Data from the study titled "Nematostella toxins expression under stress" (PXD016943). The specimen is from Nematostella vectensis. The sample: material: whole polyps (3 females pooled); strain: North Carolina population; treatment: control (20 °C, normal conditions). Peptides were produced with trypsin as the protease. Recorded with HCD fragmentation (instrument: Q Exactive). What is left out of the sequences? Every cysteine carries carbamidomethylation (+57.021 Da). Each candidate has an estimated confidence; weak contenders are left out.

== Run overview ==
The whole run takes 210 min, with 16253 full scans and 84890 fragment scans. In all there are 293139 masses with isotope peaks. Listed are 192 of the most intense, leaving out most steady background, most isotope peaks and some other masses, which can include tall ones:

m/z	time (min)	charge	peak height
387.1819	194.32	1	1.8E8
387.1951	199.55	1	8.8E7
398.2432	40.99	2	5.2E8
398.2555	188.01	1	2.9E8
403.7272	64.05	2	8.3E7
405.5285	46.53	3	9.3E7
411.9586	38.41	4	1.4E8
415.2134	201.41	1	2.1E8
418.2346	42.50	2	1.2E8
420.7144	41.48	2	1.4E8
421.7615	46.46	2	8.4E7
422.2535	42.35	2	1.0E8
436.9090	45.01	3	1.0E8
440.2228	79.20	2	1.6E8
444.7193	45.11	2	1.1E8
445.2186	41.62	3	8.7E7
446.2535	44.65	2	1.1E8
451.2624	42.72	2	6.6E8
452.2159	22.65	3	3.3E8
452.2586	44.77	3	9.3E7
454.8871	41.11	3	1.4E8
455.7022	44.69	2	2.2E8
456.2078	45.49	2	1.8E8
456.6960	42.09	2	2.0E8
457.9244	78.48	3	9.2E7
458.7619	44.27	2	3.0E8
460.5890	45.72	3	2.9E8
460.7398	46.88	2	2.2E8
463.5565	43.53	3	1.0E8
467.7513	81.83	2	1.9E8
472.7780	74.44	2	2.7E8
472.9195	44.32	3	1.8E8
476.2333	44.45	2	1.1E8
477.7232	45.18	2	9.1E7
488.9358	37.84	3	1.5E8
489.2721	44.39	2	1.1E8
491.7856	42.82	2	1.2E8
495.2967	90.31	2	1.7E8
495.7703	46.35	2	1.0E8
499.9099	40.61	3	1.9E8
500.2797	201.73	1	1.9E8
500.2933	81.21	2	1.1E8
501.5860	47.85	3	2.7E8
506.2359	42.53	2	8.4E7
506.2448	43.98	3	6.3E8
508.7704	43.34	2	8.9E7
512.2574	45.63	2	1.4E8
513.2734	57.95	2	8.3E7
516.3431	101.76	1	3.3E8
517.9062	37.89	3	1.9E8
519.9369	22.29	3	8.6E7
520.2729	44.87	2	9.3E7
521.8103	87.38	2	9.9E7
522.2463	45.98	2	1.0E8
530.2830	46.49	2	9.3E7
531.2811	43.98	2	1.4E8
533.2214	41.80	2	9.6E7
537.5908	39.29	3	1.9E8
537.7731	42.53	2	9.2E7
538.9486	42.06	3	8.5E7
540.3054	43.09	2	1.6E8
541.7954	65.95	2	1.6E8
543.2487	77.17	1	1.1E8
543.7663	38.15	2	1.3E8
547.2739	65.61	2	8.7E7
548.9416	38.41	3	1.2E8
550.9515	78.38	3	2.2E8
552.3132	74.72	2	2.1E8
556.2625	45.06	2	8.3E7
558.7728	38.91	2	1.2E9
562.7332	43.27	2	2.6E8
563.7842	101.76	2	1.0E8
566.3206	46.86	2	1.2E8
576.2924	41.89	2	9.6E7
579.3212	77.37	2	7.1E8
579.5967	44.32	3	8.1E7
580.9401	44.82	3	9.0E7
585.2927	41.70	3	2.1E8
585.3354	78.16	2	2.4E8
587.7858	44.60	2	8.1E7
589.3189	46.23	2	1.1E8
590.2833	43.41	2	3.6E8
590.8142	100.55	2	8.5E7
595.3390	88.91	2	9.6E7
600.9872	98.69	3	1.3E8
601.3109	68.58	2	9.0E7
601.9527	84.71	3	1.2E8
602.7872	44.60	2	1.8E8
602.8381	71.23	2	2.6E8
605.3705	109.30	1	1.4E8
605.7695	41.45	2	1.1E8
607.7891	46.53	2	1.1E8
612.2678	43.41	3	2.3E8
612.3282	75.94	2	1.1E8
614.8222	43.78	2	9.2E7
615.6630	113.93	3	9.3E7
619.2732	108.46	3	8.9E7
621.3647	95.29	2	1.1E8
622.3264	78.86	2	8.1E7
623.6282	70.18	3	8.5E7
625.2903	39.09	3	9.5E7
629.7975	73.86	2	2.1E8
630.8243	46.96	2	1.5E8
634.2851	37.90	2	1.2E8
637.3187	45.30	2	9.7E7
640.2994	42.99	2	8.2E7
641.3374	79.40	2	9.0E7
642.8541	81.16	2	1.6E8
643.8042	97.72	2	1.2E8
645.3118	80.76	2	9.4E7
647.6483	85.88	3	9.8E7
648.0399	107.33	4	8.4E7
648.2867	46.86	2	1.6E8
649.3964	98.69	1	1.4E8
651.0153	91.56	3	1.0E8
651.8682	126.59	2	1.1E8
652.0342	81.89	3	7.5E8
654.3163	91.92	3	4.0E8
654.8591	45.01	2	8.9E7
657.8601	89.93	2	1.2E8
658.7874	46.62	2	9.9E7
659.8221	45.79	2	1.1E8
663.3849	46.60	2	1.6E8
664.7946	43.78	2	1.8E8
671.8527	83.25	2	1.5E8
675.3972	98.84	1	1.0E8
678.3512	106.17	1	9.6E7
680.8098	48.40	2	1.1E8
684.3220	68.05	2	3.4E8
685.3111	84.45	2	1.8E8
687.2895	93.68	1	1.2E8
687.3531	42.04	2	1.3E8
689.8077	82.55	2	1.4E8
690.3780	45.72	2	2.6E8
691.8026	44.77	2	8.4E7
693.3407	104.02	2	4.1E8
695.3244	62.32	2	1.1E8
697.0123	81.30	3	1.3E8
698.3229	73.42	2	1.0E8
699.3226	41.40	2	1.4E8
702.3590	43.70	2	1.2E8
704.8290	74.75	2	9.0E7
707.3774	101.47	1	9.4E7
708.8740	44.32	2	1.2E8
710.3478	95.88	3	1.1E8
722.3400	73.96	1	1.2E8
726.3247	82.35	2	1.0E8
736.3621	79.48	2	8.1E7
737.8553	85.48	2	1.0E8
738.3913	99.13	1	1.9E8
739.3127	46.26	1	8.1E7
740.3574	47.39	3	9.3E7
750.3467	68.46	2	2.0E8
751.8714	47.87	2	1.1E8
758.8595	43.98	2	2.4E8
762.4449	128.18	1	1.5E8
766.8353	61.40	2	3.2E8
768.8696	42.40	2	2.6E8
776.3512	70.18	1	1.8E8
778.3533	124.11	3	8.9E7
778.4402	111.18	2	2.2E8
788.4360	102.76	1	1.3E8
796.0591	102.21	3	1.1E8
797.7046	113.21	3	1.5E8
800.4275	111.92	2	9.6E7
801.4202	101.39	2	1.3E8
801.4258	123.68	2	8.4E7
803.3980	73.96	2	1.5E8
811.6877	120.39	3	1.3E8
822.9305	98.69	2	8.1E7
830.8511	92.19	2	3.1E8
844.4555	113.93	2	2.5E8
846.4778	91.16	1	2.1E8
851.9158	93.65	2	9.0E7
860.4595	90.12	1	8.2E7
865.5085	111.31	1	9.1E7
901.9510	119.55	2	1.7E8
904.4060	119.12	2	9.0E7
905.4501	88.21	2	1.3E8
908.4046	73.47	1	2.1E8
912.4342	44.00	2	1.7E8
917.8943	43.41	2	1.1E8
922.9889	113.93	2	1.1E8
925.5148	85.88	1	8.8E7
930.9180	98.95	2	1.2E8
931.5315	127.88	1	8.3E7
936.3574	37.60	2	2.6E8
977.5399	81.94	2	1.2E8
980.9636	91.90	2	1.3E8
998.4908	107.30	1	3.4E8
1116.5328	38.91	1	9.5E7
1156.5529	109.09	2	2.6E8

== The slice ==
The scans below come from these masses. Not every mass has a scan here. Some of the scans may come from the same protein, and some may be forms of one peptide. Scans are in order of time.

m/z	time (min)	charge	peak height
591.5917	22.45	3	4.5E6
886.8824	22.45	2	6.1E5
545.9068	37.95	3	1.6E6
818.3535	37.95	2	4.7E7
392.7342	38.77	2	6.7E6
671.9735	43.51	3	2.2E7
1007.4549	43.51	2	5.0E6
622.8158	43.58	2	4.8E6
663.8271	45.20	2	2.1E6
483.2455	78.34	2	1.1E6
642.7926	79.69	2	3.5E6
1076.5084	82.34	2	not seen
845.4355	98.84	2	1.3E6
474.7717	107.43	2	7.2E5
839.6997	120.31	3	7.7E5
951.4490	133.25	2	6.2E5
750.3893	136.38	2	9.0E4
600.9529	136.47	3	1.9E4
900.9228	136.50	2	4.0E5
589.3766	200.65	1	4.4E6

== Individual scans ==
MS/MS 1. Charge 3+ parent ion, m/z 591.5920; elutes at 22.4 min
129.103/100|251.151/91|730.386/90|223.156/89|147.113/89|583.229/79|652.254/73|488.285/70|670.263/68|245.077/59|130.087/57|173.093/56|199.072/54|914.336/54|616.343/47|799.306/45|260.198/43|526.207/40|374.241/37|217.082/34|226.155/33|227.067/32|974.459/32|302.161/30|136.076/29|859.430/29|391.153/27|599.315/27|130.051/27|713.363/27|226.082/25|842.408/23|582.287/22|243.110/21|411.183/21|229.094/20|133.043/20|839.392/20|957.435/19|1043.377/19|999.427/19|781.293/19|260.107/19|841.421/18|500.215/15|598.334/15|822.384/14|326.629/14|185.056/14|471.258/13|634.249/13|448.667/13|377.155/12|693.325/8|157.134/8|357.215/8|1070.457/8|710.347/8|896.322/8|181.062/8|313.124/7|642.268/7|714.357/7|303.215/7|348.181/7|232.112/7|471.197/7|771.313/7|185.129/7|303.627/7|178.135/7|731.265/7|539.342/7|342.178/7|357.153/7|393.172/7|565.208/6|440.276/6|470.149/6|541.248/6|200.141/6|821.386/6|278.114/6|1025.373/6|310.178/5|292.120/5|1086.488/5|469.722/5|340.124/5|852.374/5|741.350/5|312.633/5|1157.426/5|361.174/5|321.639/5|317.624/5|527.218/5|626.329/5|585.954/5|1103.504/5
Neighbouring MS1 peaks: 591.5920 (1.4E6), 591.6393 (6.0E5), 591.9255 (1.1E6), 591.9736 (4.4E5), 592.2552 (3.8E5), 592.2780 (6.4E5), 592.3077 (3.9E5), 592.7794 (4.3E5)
Candidates, best first:
  HICDGSEDENQNNIK | 0.99
Source protein: phosphoenolpyruvate carboxykinase (GTP) (NEMVEDRAFT_v1g166171, A7S417)
Fragment matches: {"y1-H2O+": 129.103, "b2+": 251.151, "y6+": 730.386, "a2+": 223.156, "y1+": 147.113, "b5+": 583.229, "b6-H2O+": 652.254, "y4+": 488.285, "b6+": 670.263, "internal-ED": 245.077, "y1-NH3+": 130.087, "internal-SE-H2O": 199.072, "b8+": 914.336, "y5+": 616.343, "b7+": 799.306, "y2+": 260.198, "b4+": 526.207, "y3+": 374.241, "internal-SE": 217.082, "internal-ED-H2O": 227.067, "y8+": 974.459, "y7+": 859.430, "b7-H2O++": 391.153, "y5-NH3+": 599.315, "y6-NH3+": 713.363, "y7-NH3+": 842.408, "internal-NQ": 243.110, "b3+": 411.183, "internal-NN": 229.094, "immonium C(cam)": 133.043, "y8-NH3+": 957.435, "b9+": 1043.377, "b7-H2O+": 781.293, "y7-H2O+": 841.421, "b6-H2O++": 326.629, "y4-NH3+": 471.258, "b8-H2O++": 448.667, "y3-NH3+": 357.215, "b8-H2O+": 896.322, "a6+": 642.268, "internal-NQNN": 471.197, "a7+": 771.313, "internal-NNI": 342.178, "internal-NQN": 357.153, "b3-H2O+": 393.172, "b9-H2O+": 1025.373, "b5++": 292.120, "b10+": 1157.426, "y9+": 1103.504}

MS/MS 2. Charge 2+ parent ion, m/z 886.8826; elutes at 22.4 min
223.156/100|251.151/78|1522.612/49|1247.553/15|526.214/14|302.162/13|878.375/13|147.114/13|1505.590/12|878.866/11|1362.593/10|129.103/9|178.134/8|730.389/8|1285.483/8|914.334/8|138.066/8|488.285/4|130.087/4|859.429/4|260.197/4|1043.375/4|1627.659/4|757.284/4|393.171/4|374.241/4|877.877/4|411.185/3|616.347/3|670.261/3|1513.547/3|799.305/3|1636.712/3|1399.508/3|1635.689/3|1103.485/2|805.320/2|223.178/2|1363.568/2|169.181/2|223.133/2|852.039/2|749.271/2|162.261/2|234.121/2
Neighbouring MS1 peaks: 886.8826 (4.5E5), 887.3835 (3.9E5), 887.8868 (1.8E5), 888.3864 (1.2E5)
Same neutral mass as scan 1, at another charge and at about the same time. Shared peaks include that scan's y1+, y2+, y3+, y4+, y5+, y6+, y7+ and y9+.
Candidates, best first:
  HICDGSEDENQNNIK | 0.99
Source protein: phosphoenolpyruvate carboxykinase (GTP) (NEMVEDRAFT_v1g166171, A7S417)
Fragment matches: {"a2+": 223.156, "b2+": 251.151, "y13+": 1522.612, "y11+": 1247.553, "b4+": 526.214, "precursor-NH3++": 878.375, "y1+": 147.114, "y13-NH3+": 1505.590, "y12+": 1362.593, "y1-H2O+": 129.103, "y6+": 730.389, "b11+": 1285.483, "b8+": 914.334, "y4+": 488.285, "y1-NH3+": 130.087, "y7+": 859.429, "y2+": 260.197, "b9+": 1043.375, "b13++": 757.284, "b3-H2O+": 393.171, "y3+": 374.241, "precursor-H2O++": 877.877, "b3+": 411.185, "y5+": 616.347, "b6+": 670.261, "b13+": 1513.547, "b7+": 799.305, "b12+": 1399.508, "y14+": 1635.689, "y9+": 1103.485, "b14-NH3++": 805.320}

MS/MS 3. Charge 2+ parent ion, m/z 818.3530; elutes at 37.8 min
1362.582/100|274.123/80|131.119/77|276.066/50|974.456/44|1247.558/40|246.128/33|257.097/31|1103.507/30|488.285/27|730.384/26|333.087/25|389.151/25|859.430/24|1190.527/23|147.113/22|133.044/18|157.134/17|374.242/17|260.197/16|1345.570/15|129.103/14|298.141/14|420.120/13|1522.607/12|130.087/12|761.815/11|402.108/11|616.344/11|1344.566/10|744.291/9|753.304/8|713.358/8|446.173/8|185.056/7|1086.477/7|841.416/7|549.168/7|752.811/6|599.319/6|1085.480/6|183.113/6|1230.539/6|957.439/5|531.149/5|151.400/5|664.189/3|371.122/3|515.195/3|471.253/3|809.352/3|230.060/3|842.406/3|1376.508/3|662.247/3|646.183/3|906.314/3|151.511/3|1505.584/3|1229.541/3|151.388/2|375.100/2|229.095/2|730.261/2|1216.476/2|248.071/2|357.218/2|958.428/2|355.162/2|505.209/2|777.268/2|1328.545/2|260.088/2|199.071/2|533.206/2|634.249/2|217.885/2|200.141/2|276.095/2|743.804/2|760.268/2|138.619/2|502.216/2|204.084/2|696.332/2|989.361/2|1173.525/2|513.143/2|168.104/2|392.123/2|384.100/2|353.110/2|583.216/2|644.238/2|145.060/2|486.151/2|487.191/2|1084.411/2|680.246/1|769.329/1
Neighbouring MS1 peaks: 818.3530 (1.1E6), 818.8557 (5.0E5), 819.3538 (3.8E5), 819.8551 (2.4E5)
Relative to scan 2, this peptide measures about 137.06 Da lighter. Shared peaks include that scan's y4+, y5+, y6+, y7+, y9+, y11+, y12+ and y13+. Shifted by that mass: that scan's b3+ to 274.123 (b2+ here), b4+ to 389.151 (b3+ here), b6+ to 533.206 (b5+ here), b7+ to 662.247 (b6+ here), b8+ to 777.268 (b7+ here).
Candidates, best first:
  ICDGSEDENQNNIK | 0.99
Source protein: phosphoenolpyruvate carboxykinase (GTP) (NEMVEDRAFT_v1g166171, A7S417)
Fragment matches: {"y12+": 1362.582, "b2+": 274.123, "internal-CD": 276.066, "y8+": 974.456, "y11+": 1247.558, "a2+": 246.128, "y9+": 1103.507, "y4+": 488.285, "y6+": 730.384, "internal-CDG": 333.087, "b3+": 389.151, "y7+": 859.430, "y10+": 1190.527, "y1+": 147.113, "immonium C(cam)": 133.044, "y3+": 374.242, "y2+": 260.197, "y12-NH3+": 1345.570, "y1-H2O+": 129.103, "internal-CDGS": 420.120, "y13+": 1522.607, "y1-NH3+": 130.087, "y13++": 761.815, "y5+": 616.344, "y12-H2O+": 1344.566, "y13-NH3++": 753.304, "y6-NH3+": 713.358, "b4+": 446.173, "y9-NH3+": 1086.477, "y7-H2O+": 841.416, "y13-H2O++": 752.811, "y5-NH3+": 599.319, "y9-H2O+": 1085.480, "y11-NH3+": 1230.539, "y8-NH3+": 957.439, "b5-H2O+": 515.195, "y4-NH3+": 471.253, "precursor-H2O++": 809.352, "y7-NH3+": 842.406, "b12+": 1376.508, "b6+": 662.247, "b8+": 906.314, "y13-NH3+": 1505.584, "y11-H2O+": 1229.541, "internal-NN": 229.095, "internal-CD-CO": 248.071, "y3-NH3+": 357.218, "a5+": 505.209, "b7+": 777.268, "internal-DGS": 260.088, "b5+": 533.206, "a6+": 634.249, "b6-H2O+": 644.238, "internal-GS": 145.060}

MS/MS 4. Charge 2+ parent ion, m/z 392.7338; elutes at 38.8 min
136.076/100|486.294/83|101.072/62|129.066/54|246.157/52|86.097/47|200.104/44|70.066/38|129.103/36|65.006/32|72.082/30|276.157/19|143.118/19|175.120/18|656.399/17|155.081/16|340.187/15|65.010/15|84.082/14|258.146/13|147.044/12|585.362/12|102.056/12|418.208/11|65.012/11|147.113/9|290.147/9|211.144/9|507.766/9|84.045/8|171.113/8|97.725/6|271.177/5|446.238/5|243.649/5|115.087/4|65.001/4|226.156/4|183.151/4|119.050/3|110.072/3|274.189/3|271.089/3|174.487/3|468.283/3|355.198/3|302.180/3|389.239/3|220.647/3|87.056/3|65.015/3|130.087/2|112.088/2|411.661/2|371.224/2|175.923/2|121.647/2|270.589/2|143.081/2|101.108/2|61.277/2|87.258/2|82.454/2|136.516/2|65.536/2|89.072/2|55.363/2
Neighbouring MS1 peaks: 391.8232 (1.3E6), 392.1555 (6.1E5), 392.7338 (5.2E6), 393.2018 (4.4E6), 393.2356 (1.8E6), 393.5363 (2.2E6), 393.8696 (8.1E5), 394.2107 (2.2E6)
Candidates, best first:
  GAAVPLEK | 0.99
Source protein: phosphoenolpyruvate carboxykinase (GTP) (NEMVEDRAFT_v1g166171, A7S417)
Fragment matches: {"y4+": 486.294, "a2+": 101.072, "b2+": 129.066, "immonium L/I": 86.097, "b3+": 200.104, "immonium P": 70.066, "y1-H2O+": 129.103, "immonium V": 72.082, "y2+": 276.157, "internal-AV-CO": 143.118, "y6+": 656.399, "internal-PLE": 340.187, "immonium K-NH3": 84.082, "y2-H2O+": 258.146, "y5+": 585.362, "immonium E": 102.056, "y1+": 147.113, "internal-PL": 211.144, "immonium E-H2O": 84.045, "internal-AV": 171.113, "y4++": 243.649, "internal-AA-CO": 115.087, "internal-PL-CO": 183.151, "y4-H2O+": 468.283, "y3+": 389.239, "y1-NH3+": 130.087, "internal-AA": 143.081, "immonium K": 101.108}

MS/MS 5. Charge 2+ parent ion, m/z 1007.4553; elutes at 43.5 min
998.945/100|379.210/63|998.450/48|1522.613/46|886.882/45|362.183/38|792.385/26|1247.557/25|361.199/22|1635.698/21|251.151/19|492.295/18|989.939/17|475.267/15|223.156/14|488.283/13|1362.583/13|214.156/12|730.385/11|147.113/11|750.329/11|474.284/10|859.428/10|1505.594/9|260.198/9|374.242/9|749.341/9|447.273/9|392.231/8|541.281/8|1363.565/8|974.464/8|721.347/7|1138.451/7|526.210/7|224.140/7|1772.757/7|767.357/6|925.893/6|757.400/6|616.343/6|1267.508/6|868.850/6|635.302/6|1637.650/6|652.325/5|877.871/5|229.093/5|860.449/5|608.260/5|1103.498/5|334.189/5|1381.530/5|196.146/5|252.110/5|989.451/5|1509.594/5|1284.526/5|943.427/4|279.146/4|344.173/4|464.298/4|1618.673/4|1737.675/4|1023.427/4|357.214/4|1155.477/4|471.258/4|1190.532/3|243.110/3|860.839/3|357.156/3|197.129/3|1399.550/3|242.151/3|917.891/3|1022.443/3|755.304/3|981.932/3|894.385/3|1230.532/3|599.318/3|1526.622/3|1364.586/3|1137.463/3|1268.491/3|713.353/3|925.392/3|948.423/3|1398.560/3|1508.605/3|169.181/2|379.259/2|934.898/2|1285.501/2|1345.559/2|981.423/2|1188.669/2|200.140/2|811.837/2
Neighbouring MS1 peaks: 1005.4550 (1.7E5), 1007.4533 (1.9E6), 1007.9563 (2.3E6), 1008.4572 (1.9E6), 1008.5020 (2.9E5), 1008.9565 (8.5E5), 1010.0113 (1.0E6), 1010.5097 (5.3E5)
Compared with scan 1, the neutral mass is about 241.14 Da heavier. Recurring here: that scan's y2+, y3+, y4+, y5+, y6+, y7+, y8+ and y9+. Moved by the same mass: scan 1's b2+ to 492.295 (b4+ here), b3+ to 652.325 (b5+ here), b4+ to 767.357 (b6+ here), b8+ to 1155.477 (b10+ here), b9+ to 1284.526 (b11+ here).
Candidates, best first:
  QIHICDGSEDENQNNIK | 0.99
Source protein: phosphoenolpyruvate carboxykinase (GTP) (NEMVEDRAFT_v1g166171, A7S417)
Fragment matches: {"precursor-NH3++": 998.945, "b3+": 379.210, "precursor-H2O++": 998.450, "y13+": 1522.613, "y15++": 886.882, "b3-NH3+": 362.183, "y11+": 1247.557, "b3-H2O+": 361.199, "y14+": 1635.698, "internal-IH": 251.151, "b4+": 492.295, "b4-NH3+": 475.267, "internal-IH-CO": 223.156, "y4+": 488.283, "y12+": 1362.583, "a2+": 214.156, "y6+": 730.385, "y1+": 147.113, "b6-NH3+": 750.329, "b4-H2O+": 474.284, "y7+": 859.428, "y13-NH3+": 1505.594, "y2+": 260.198, "y3+": 374.242, "b6-H2O+": 749.341, "y8+": 974.464, "b10-NH3+": 1138.451, "internal-HICD": 526.210, "b2-H2O+": 224.140, "y15+": 1772.757, "b6+": 767.357, "b16-NH3++": 925.893, "y5+": 616.343, "b15-H2O++": 868.850, "b5-NH3+": 635.302, "b5+": 652.325, "internal-NN": 229.093, "y9+": 1103.498, "b12-NH3+": 1381.530, "b13-NH3+": 1509.594, "b11+": 1284.526, "y16++": 943.427, "a4+": 464.298, "y14-NH3+": 1618.673, "b15-NH3+": 1737.675, "b9-NH3+": 1023.427, "y3-NH3+": 357.214, "b10+": 1155.477, "y4-NH3+": 471.258, "y10+": 1190.532, "internal-NQ": 243.110, "b2+": 242.151, "b9-H2O+": 1022.443, "b13-NH3++": 755.304, "b8-NH3+": 894.385, "y11-NH3+": 1230.532, "y5-NH3+": 599.318, "b13+": 1526.622, "b10-H2O+": 1137.463, "y6-NH3+": 713.353, "b16-H2O++": 925.392, "b12+": 1398.560, "b13-H2O+": 1508.605, "y12-NH3+": 1345.559, "b14-H2O++": 811.837}

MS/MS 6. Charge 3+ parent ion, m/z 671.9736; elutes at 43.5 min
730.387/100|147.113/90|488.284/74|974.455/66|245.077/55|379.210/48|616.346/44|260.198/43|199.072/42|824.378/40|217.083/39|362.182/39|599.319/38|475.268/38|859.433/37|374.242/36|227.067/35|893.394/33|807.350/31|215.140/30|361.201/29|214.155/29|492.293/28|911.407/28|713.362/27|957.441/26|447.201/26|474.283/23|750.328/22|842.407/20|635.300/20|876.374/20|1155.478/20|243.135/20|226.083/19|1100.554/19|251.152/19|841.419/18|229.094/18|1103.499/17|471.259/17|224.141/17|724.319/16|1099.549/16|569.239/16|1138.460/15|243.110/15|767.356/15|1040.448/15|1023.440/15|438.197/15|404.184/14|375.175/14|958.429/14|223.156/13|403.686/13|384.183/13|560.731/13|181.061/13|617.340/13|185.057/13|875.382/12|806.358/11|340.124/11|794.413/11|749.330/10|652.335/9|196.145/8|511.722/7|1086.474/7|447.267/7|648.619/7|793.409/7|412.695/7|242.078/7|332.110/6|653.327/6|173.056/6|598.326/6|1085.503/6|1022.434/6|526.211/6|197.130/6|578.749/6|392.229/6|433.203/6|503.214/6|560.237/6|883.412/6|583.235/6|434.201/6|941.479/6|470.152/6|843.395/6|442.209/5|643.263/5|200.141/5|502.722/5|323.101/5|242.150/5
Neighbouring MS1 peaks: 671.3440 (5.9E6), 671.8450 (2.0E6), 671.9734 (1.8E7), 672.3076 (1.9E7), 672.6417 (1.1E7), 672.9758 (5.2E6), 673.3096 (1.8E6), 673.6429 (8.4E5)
The same neutral mass as scan 5, at another charge and at about the same time. The peaks in common include that scan's y2+, y3+, y4+, y5+, y6+, y7+, y8+ and y9+.
Candidates, best first:
  QIHICDGSEDENQNNIK | 0.99
Source protein: phosphoenolpyruvate carboxykinase (GTP) (NEMVEDRAFT_v1g166171, A7S417)
Fragment matches: {"y6+": 730.387, "y1+": 147.113, "y4+": 488.284, "y8+": 974.455, "internal-ED": 245.077, "b3+": 379.210, "y5+": 616.346, "y2+": 260.198, "internal-SE-H2O": 199.072, "b7+": 824.378, "internal-SE": 217.083, "b3-NH3+": 362.182, "y5-NH3+": 599.319, "b4-NH3+": 475.268, "y7+": 859.433, "y3+": 374.242, "internal-ED-H2O": 227.067, "b8-H2O+": 893.394, "b7-NH3+": 807.350, "b3-H2O+": 361.201, "a2+": 214.155, "b4+": 492.293, "b8+": 911.407, "y6-NH3+": 713.362, "y8-NH3+": 957.441, "b8-H2O++": 447.201, "b4-H2O+": 474.283, "b6-NH3+": 750.328, "y7-NH3+": 842.407, "b5-NH3+": 635.300, "b10+": 1155.478, "internal-IH": 251.152, "y7-H2O+": 841.419, "internal-NN": 229.094, "y9+": 1103.499, "y4-NH3+": 471.259, "b2-H2O+": 224.141, "b10-H2O++": 569.239, "b10-NH3+": 1138.460, "internal-NQ": 243.110, "b6+": 767.356, "b9+": 1040.448, "b9-NH3+": 1023.440, "b7-NH3++": 404.184, "b6-H2O++": 375.175, "internal-IH-CO": 223.156, "b7-H2O++": 403.686, "b6++": 384.183, "b7-H2O+": 806.358, "b6-H2O+": 749.330, "b5+": 652.335, "b9-H2O++": 511.722, "y9-NH3+": 1086.474, "b7++": 412.695, "internal-SED": 332.110, "internal-DG": 173.056, "y9-H2O+": 1085.503, "b9-H2O+": 1022.434, "internal-HICD": 526.211, "a8+": 883.412, "b2+": 242.150}

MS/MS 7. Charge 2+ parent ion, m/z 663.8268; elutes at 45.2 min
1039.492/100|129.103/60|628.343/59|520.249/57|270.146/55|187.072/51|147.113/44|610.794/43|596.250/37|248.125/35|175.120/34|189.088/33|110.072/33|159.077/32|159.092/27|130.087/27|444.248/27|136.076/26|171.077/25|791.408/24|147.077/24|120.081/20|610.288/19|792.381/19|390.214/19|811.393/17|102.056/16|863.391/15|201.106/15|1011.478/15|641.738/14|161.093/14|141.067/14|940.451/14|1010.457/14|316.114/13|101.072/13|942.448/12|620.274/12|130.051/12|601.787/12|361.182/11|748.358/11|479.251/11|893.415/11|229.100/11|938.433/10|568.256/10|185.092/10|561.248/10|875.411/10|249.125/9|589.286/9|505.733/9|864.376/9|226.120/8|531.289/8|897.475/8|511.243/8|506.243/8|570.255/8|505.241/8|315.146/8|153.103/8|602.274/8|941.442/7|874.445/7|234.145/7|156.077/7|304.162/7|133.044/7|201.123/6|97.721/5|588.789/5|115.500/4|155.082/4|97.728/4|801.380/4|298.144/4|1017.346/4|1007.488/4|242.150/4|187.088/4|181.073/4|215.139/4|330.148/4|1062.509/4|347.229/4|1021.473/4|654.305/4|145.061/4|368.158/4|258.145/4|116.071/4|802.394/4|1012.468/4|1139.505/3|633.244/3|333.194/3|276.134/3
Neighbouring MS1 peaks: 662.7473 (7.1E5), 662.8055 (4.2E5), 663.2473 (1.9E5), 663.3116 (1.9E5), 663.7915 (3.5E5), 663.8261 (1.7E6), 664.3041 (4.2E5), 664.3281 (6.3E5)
Candidates, best first:
  TSVPMTEHPVTQ | 0.99
Source protein: cAMP-regulated phosphoprotein 19 (NEMVEDRAFT_v1g247595, A7SV53)
Fragment matches: {"y9+": 1039.492, "y9++": 520.249, "b3-H2O+": 270.146, "internal-PMTEH": 596.250, "y2+": 248.125, "b2+": 189.088, "immonium H": 110.072, "y4+": 444.248, "b2-H2O+": 171.077, "y1+": 147.077, "y7+": 811.393, "immonium E": 102.056, "a2+": 161.093, "immonium Q": 101.072, "y8+": 942.448, "y1-NH3+": 130.051, "y9-H2O++": 511.243, "internal-PMT": 330.148, "y9-H2O+": 1021.473, "internal-TEH": 368.158}

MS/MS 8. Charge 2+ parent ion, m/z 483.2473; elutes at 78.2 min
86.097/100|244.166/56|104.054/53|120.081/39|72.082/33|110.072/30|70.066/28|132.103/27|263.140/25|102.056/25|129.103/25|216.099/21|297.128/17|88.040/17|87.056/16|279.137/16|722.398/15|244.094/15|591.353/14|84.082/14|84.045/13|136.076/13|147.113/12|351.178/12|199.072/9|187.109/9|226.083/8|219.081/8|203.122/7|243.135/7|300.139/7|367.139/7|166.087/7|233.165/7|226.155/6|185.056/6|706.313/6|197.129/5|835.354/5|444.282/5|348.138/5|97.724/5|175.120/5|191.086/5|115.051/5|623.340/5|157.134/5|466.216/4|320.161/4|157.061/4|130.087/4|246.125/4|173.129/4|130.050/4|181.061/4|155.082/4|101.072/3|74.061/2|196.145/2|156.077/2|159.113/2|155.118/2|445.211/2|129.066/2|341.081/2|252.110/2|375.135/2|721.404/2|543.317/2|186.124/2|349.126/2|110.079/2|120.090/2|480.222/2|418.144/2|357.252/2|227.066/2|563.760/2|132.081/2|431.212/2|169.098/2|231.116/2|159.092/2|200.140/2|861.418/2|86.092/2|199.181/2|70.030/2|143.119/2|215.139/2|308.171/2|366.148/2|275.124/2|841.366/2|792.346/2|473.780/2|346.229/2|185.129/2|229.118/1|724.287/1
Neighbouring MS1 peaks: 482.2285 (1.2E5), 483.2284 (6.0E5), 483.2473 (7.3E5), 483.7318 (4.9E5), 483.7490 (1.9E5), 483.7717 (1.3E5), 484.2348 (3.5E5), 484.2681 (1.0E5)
Candidates, best first:
  NEMFSIPK | 0.99
Source protein: a variant or close relative of phosphoenolpyruvate carboxykinase (GTP) (NEMVEDRAFT_v1g166171, A7S417)
Fragment matches: {"immonium L/I": 86.097, "y2+": 244.166, "immonium M": 104.054, "immonium F": 120.081, "immonium P": 70.066, "immonium E": 102.056, "y1-H2O+": 129.103, "a2+": 216.099, "a1+": 87.056, "y6+": 722.398, "b2+": 244.094, "y5+": 591.353, "immonium K-NH3": 84.082, "immonium E-H2O": 84.045, "y1+": 147.113, "b2-H2O+": 226.083, "y2-H2O+": 226.155, "y4+": 444.282, "internal-MFS-H2O": 348.138, "y1-NH3+": 130.087, "b3+": 375.135, "y3+": 357.252, "b2-NH3+": 227.066, "internal-MFS": 366.148}

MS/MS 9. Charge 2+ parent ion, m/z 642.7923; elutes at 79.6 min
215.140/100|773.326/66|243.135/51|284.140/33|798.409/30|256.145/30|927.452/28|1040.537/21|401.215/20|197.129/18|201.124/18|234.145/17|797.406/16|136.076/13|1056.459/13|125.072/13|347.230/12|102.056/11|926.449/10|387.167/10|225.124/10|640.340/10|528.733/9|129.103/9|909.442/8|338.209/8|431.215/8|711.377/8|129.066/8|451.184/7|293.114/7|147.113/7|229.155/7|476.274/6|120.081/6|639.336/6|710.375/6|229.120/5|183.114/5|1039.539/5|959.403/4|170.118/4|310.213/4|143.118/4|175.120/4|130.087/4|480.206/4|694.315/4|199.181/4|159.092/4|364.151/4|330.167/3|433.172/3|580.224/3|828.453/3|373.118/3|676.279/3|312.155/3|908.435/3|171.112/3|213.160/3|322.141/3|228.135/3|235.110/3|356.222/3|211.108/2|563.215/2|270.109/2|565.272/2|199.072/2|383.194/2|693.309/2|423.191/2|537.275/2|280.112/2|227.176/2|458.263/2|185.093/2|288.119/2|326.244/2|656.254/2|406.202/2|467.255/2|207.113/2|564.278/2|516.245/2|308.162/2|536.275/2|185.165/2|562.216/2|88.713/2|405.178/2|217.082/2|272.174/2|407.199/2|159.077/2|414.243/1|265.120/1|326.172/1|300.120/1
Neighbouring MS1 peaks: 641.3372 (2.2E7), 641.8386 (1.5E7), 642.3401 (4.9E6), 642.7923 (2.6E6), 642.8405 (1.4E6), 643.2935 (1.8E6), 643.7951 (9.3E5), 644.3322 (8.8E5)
Candidates, best first:
  EVPWPCDPER | 0.99
Source protein: a variant or close relative of phosphoenolpyruvate carboxykinase (GTP) (NEMVEDRAFT_v1g166171, A7S417)
Fragment matches: {"y6+": 773.326, "y3+": 401.215, "a2+": 201.124, "y8+": 1056.459, "a1+": 102.056, "y6++": 387.167, "y8++": 528.733, "b2+": 229.120, "y7+": 959.403, "y1+": 175.120, "y7++": 480.206, "immonium W": 159.092, "internal-PCD": 373.118, "y5+": 676.279, "b2-H2O+": 211.108, "internal-PWPCD": 656.254, "y4+": 516.245, "b3-H2O+": 308.162, "b3+": 326.172}

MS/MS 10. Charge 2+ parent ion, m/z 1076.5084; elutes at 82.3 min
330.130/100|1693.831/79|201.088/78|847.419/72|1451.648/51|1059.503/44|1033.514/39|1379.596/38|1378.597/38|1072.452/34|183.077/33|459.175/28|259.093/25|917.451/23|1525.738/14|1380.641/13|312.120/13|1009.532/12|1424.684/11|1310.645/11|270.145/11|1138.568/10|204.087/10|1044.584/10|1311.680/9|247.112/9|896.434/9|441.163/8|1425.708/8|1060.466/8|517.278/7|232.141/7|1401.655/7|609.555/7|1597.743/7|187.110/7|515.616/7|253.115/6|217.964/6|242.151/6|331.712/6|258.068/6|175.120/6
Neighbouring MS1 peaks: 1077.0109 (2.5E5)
Candidates, best first:
  [Acetyl]-SAEEPATNATELSEEEKFK | 0.99
Source protein: cAMP-regulated phosphoprotein 19 (NEMVEDRAFT_v1g247595, A7SV53)
Fragment matches: {"b3+": 330.130, "y15+": 1693.831, "b2+": 201.088, "y15++": 847.419, "b2-H2O+": 183.077, "b4+": 459.175, "internal-EE": 259.093, "y13+": 1525.738, "b3-H2O+": 312.120, "y8+": 1009.532, "y12+": 1424.684, "y11+": 1310.645, "internal-PAT": 270.145, "y9+": 1138.568, "y7+": 896.434, "b4-H2O+": 441.163}

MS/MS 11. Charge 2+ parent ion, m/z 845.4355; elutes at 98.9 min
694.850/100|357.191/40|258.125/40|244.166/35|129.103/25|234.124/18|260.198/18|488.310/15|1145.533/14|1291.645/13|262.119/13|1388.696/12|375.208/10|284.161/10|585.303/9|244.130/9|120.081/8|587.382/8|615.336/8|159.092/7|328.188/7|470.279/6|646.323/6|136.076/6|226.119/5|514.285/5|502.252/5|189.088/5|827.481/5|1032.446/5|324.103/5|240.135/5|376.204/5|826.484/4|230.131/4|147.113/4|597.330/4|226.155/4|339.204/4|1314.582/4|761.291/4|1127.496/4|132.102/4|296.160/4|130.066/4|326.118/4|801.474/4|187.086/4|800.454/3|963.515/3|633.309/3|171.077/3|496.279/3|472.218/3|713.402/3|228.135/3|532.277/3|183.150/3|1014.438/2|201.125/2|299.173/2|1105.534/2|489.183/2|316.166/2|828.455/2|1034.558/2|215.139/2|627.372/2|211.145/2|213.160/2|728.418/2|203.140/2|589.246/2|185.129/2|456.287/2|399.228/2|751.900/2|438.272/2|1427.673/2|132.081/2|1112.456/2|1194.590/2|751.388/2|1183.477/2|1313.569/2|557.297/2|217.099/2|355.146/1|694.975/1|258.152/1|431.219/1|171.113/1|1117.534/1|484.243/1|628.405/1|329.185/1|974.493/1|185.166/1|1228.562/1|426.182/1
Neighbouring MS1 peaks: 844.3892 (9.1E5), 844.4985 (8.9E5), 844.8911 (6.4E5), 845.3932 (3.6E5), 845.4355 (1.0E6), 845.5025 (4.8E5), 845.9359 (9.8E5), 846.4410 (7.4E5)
Candidates, best first:
  TSLPPCAYGDLSALPK | 0.99
Source protein: phosphoenolpyruvate carboxykinase (GTP) (NEMVEDRAFT_v1g166171, A7S417)
Fragment matches: {"y13++": 694.850, "y2+": 244.166, "y1-H2O+": 129.103, "y12+": 1291.645, "y13+": 1388.696, "b3-H2O+": 284.161, "y12++": 646.323, "immonium Y": 136.076, "b2+": 189.088, "y1+": 147.113, "y2-H2O+": 226.155, "y8+": 800.454, "y9+": 963.515, "b2-H2O+": 171.077, "b5+": 496.279, "y10+": 1034.558, "internal-PPCAY": 589.246, "b4+": 399.228, "y11+": 1194.590, "y14++": 751.388, "internal-PPC": 355.146, "y6+": 628.405, "internal-PPCA": 426.182}

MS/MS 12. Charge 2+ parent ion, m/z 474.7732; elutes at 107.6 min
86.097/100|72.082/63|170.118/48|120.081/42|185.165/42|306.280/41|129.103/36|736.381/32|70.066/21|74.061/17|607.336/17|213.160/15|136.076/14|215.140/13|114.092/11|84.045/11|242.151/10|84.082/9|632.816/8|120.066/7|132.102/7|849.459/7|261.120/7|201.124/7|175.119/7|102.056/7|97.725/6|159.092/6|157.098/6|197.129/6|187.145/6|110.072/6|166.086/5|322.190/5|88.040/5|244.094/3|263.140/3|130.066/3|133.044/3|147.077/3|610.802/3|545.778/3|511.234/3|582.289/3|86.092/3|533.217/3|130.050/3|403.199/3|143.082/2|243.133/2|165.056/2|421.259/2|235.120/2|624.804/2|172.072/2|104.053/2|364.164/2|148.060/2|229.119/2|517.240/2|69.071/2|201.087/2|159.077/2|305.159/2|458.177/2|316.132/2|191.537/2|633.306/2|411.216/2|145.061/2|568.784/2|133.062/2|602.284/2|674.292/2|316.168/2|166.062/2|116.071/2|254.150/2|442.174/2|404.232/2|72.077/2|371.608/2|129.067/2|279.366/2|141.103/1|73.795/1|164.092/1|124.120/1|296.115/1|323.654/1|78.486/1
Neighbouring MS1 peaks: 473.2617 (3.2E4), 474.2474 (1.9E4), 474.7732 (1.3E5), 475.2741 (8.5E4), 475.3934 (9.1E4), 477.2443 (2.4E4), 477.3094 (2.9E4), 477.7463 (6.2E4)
Candidates, best first:
  VLEWVFR | 0.99
Source protein: a variant or close relative of phosphoenolpyruvate carboxykinase (GTP) (NEMVEDRAFT_v1g166171, A7S417)
Fragment matches: {"immonium L/I": 86.097, "immonium V": 72.082, "immonium F": 120.081, "a2+": 185.165, "y5+": 736.381, "y4+": 607.336, "b2+": 213.160, "internal-LE-CO": 215.140, "immonium E-H2O": 84.045, "y6+": 849.459, "y1+": 175.119, "immonium E": 102.056, "immonium W": 159.092, "y2+": 322.190, "internal-LE": 243.133, "y3+": 421.259, "y2-NH3+": 305.159, "internal-EW": 316.132, "y3-NH3+": 404.232}

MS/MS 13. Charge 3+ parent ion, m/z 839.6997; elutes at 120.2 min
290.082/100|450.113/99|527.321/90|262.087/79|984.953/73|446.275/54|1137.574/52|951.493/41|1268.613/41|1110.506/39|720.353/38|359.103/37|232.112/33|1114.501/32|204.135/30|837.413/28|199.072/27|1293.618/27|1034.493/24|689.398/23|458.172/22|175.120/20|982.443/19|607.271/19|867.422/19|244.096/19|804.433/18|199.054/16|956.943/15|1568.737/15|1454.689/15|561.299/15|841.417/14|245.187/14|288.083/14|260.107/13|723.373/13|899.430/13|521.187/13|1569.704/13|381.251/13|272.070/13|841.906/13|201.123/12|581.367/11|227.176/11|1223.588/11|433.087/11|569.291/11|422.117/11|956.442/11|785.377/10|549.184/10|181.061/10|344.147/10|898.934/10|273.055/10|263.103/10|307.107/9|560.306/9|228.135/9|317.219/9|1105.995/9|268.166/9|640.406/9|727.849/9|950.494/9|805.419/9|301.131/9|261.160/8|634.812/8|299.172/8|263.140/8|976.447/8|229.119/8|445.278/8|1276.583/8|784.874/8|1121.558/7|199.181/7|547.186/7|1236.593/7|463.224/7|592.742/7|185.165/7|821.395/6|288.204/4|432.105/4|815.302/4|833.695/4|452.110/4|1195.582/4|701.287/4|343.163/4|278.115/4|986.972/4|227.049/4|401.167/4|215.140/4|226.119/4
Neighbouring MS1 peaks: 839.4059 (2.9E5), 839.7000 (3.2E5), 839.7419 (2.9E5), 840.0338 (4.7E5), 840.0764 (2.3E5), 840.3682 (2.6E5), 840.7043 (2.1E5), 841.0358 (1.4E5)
Candidates, best first:
  CECVGDDINWMWFDKDGTLR | 0.99
Source protein: a variant or close relative of phosphoenolpyruvate carboxykinase (GTP) (NEMVEDRAFT_v1g166171, A7S417)
Fragment matches: {"b2+": 290.082, "b3+": 450.113, "a2+": 262.087, "y16++": 984.953, "y4+": 446.275, "y9+": 1137.574, "y8+": 951.493, "y10+": 1268.613, "internal-CV-CO": 232.112, "y18++": 1114.501, "y17++": 1034.493, "y6+": 689.398, "y1+": 175.120, "y7+": 804.433, "y15++ iso1": 956.943, "y12+": 1568.737, "y11+": 1454.689, "y5+": 561.299, "y13++": 841.417, "internal-GDD": 288.083, "internal-CV": 260.107, "y14++ iso1": 899.430, "a4+": 521.187, "b2-H2O+": 272.070, "internal-DI-CO": 201.123, "y9++": 569.291, "a3+": 422.117, "y15++": 956.442, "y12++ iso1": 785.377, "b4+": 549.184, "internal-DDI": 344.147, "y14++": 898.934, "internal-FD": 263.103, "internal-IN": 228.135, "y18-NH3++": 1105.995, "y11++": 727.849, "internal-NW": 301.131, "y10++": 634.812, "y16-NH3++": 976.447, "internal-DI": 229.119, "y12++": 784.874, "y2+": 288.204, "b3-H2O+": 432.105, "precursor-H2O+++": 833.695, "internal-DIN": 343.163, "internal-GDDI": 401.167, "internal-TL": 215.140}

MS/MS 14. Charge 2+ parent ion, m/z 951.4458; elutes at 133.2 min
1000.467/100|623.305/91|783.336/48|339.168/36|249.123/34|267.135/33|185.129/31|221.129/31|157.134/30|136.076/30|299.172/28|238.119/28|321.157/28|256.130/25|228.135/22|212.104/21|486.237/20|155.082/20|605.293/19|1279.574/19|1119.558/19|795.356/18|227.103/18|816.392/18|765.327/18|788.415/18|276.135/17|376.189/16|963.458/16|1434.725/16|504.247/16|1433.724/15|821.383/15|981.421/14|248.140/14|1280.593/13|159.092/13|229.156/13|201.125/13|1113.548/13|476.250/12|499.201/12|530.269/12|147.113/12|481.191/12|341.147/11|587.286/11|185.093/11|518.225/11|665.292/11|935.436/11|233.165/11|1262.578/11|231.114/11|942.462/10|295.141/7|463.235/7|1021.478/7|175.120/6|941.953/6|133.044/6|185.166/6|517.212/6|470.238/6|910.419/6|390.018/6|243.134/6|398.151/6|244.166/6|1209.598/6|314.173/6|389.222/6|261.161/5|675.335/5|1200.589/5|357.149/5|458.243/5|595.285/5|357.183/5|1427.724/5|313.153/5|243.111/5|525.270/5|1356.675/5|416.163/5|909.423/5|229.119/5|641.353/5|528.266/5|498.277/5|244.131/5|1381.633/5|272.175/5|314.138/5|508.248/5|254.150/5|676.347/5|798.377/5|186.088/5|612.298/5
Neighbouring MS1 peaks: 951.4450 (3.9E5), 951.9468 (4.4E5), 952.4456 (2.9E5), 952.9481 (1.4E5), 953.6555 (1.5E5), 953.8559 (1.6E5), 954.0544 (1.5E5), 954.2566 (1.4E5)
Candidates, best first:
  AINPESGFFGVCPGTTFT | 0.99
Source protein: a variant or close relative of phosphoenolpyruvate carboxykinase (GTP) (NEMVEDRAFT_v1g166171, A7S417)
Fragment matches: {"y6+": 623.305, "y7+": 783.336, "y2-H2O+": 249.123, "y2+": 267.135, "b2+": 185.129, "a2+": 157.134, "b3+": 299.172, "internal-PGT-H2O": 238.119, "internal-PGT": 256.130, "y6-H2O+": 605.293, "b12+": 1279.574, "b11+": 1119.558, "b8+": 816.392, "y7-H2O+": 765.327, "b9+": 963.458, "internal-PGTTF": 504.247, "internal-NPE": 341.147, "internal-PESGF": 518.225, "internal-PESGFF": 665.292, "immonium C(cam)": 133.044, "b5+": 525.270, "internal-CPGT": 416.163, "internal-PES": 314.138, "b8-H2O+": 798.377, "b6+": 612.298}

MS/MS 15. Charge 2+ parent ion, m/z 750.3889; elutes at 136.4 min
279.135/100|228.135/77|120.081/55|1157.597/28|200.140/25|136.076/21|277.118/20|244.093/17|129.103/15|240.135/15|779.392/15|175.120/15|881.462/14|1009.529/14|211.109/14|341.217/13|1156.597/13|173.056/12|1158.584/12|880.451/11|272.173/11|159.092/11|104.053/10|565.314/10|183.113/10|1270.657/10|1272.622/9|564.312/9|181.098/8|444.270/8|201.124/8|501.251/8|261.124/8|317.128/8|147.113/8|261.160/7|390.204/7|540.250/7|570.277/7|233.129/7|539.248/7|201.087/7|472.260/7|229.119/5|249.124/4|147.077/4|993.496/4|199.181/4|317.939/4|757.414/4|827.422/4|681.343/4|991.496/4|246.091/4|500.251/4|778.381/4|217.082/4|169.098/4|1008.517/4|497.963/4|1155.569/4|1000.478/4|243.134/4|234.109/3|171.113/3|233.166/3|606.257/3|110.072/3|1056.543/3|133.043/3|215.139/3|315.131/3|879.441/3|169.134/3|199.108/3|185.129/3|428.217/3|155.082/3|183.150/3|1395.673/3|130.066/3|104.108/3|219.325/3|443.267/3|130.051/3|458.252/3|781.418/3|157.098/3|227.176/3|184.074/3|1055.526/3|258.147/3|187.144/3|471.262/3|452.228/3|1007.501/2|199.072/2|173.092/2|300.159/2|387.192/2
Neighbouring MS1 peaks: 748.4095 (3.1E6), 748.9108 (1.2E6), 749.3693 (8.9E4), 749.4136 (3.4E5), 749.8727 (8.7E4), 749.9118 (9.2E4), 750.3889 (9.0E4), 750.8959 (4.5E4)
Candidates, best first:
  NLDTGLEWLWPR | 0.60
  other | 0.40
Source protein: Kinesin-like protein (NEMVEDRAFT_v1g94108, A7RUT6), if the peptide is right
Fragment matches: {"b2+": 228.135, "y9+": 1157.597, "a2+": 200.140, "y1+": 175.120, "b2-NH3+": 211.109, "y2+": 272.173, "immonium W": 159.092, "y10+": 1272.622, "y5+": 757.414, "y8+": 1056.543, "y3+": 458.252}

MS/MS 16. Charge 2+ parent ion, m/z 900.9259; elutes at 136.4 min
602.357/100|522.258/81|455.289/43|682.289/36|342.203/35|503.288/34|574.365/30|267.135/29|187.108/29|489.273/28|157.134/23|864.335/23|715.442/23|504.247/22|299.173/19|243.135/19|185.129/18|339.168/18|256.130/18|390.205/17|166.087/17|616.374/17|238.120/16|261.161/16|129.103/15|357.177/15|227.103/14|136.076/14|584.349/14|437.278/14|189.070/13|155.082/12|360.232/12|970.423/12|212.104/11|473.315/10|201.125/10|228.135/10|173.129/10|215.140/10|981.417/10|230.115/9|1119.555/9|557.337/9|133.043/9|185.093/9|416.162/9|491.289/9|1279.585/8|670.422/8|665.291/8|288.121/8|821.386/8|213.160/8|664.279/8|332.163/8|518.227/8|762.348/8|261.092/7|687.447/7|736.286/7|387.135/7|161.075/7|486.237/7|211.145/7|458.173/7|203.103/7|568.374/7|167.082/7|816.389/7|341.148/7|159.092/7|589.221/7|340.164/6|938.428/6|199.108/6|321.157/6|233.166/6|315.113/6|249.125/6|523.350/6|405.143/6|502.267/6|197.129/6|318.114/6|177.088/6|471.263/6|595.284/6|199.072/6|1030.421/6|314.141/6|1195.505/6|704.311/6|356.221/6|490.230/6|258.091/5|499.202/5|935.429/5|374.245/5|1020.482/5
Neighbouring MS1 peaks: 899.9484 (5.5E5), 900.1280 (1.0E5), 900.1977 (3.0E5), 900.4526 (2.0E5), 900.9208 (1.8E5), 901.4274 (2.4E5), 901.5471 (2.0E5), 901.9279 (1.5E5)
Against scan 14, the neutral mass is about 101.04 Da lighter. The peaks in common include scan 14's b2+, b3+, b8+, b11+ and b12+. Moved by the same mass: that scan's y6+ to 522.258 (y5+ here), y7+ to 682.289 (y6+ here).
Candidates, best first:
  AINPESGFFGVCPGTTF | 0.99
Source protein: a variant or close relative of phosphoenolpyruvate carboxykinase (GTP) (NEMVEDRAFT_v1g166171, A7S417)
Fragment matches: {"y5+": 522.258, "y6+": 682.289, "y2+": 267.135, "a2+": 157.134, "y5-H2O+": 504.247, "b3+": 299.173, "b2+": 185.129, "internal-PGT": 256.130, "y1+": 166.087, "internal-PGT-H2O": 238.120, "internal-PGTT": 357.177, "b11+": 1119.555, "immonium C(cam)": 133.043, "internal-CPGT": 416.162, "b12+": 1279.585, "internal-PESGFF": 665.291, "y6-H2O+": 664.279, "internal-PESGF": 518.227, "b8+": 816.389, "internal-NPE": 341.148, "internal-CPG": 315.113, "y2-H2O+": 249.125, "b10+": 1020.482}

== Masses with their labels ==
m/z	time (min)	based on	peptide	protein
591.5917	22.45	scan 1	HICDGSEDENQNNIK	phosphoenolpyruvate carboxykinase (GTP) (A7S417)
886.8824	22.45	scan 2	HICDGSEDENQNNIK	phosphoenolpyruvate carboxykinase (GTP) (A7S417)
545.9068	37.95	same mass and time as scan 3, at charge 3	ICDGSEDENQNNIK	phosphoenolpyruvate carboxykinase (GTP) (A7S417)
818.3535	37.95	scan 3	ICDGSEDENQNNIK	phosphoenolpyruvate carboxykinase (GTP) (A7S417)
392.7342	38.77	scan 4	GAAVPLEK	phosphoenolpyruvate carboxykinase (GTP) (A7S417)
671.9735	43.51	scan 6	QIHICDGSEDENQNNIK	phosphoenolpyruvate carboxykinase (GTP) (A7S417)
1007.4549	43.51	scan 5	QIHICDGSEDENQNNIK	phosphoenolpyruvate carboxykinase (GTP) (A7S417)
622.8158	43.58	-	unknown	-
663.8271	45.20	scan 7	TSVPMTEHPVTQ	cAMP-regulated phosphoprotein 19 (A7SV53)
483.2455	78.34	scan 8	NEMFSIPK	a variant or close relative of phosphoenolpyruvate carboxykinase (GTP) (A7S417)
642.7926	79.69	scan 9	EVPWPCDPER	a variant or close relative of phosphoenolpyruvate carboxykinase (GTP) (A7S417)
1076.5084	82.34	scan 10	[Acetyl]-SAEEPATNATELSEEEKFK	cAMP-regulated phosphoprotein 19 (A7SV53)
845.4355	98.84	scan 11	TSLPPCAYGDLSALPK	phosphoenolpyruvate carboxykinase (GTP) (A7S417)
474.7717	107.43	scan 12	VLEWVFR	a variant or close relative of phosphoenolpyruvate carboxykinase (GTP) (A7S417)
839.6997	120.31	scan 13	CECVGDDINWMWFDKDGTLR	a variant or close relative of phosphoenolpyruvate carboxykinase (GTP) (A7S417)
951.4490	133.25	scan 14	AINPESGFFGVCPGTTFT	a variant or close relative of phosphoenolpyruvate carboxykinase (GTP) (A7S417)
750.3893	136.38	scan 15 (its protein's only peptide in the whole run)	NLDTGLEWLWPR (uncertain)	Kinesin-like protein (A7RUT6), if the peptide is right (rests on one peptide)
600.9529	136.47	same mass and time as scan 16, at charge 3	AINPESGFFGVCPGTTF	a variant or close relative of phosphoenolpyruvate carboxykinase (GTP) (A7S417)
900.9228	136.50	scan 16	AINPESGFFGVCPGTTF	a variant or close relative of phosphoenolpyruvate carboxykinase (GTP) (A7S417)
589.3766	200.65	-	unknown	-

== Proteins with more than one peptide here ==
- Scans 1, 2, 3, 4, 5, 6, 8, 9, 11, 12, 13, 14 and 16: 11 peptides of phosphoenolpyruvate carboxykinase (GTP) (NEMVEDRAFT_v1g166171, A7S417) or of its close relatives.
- Scans 7 and 10: 2 peptides of cAMP-regulated phosphoprotein 19 (NEMVEDRAFT_v1g247595, A7SV53). These scans cover residues 2-20 and 86-97 of its 115 residues.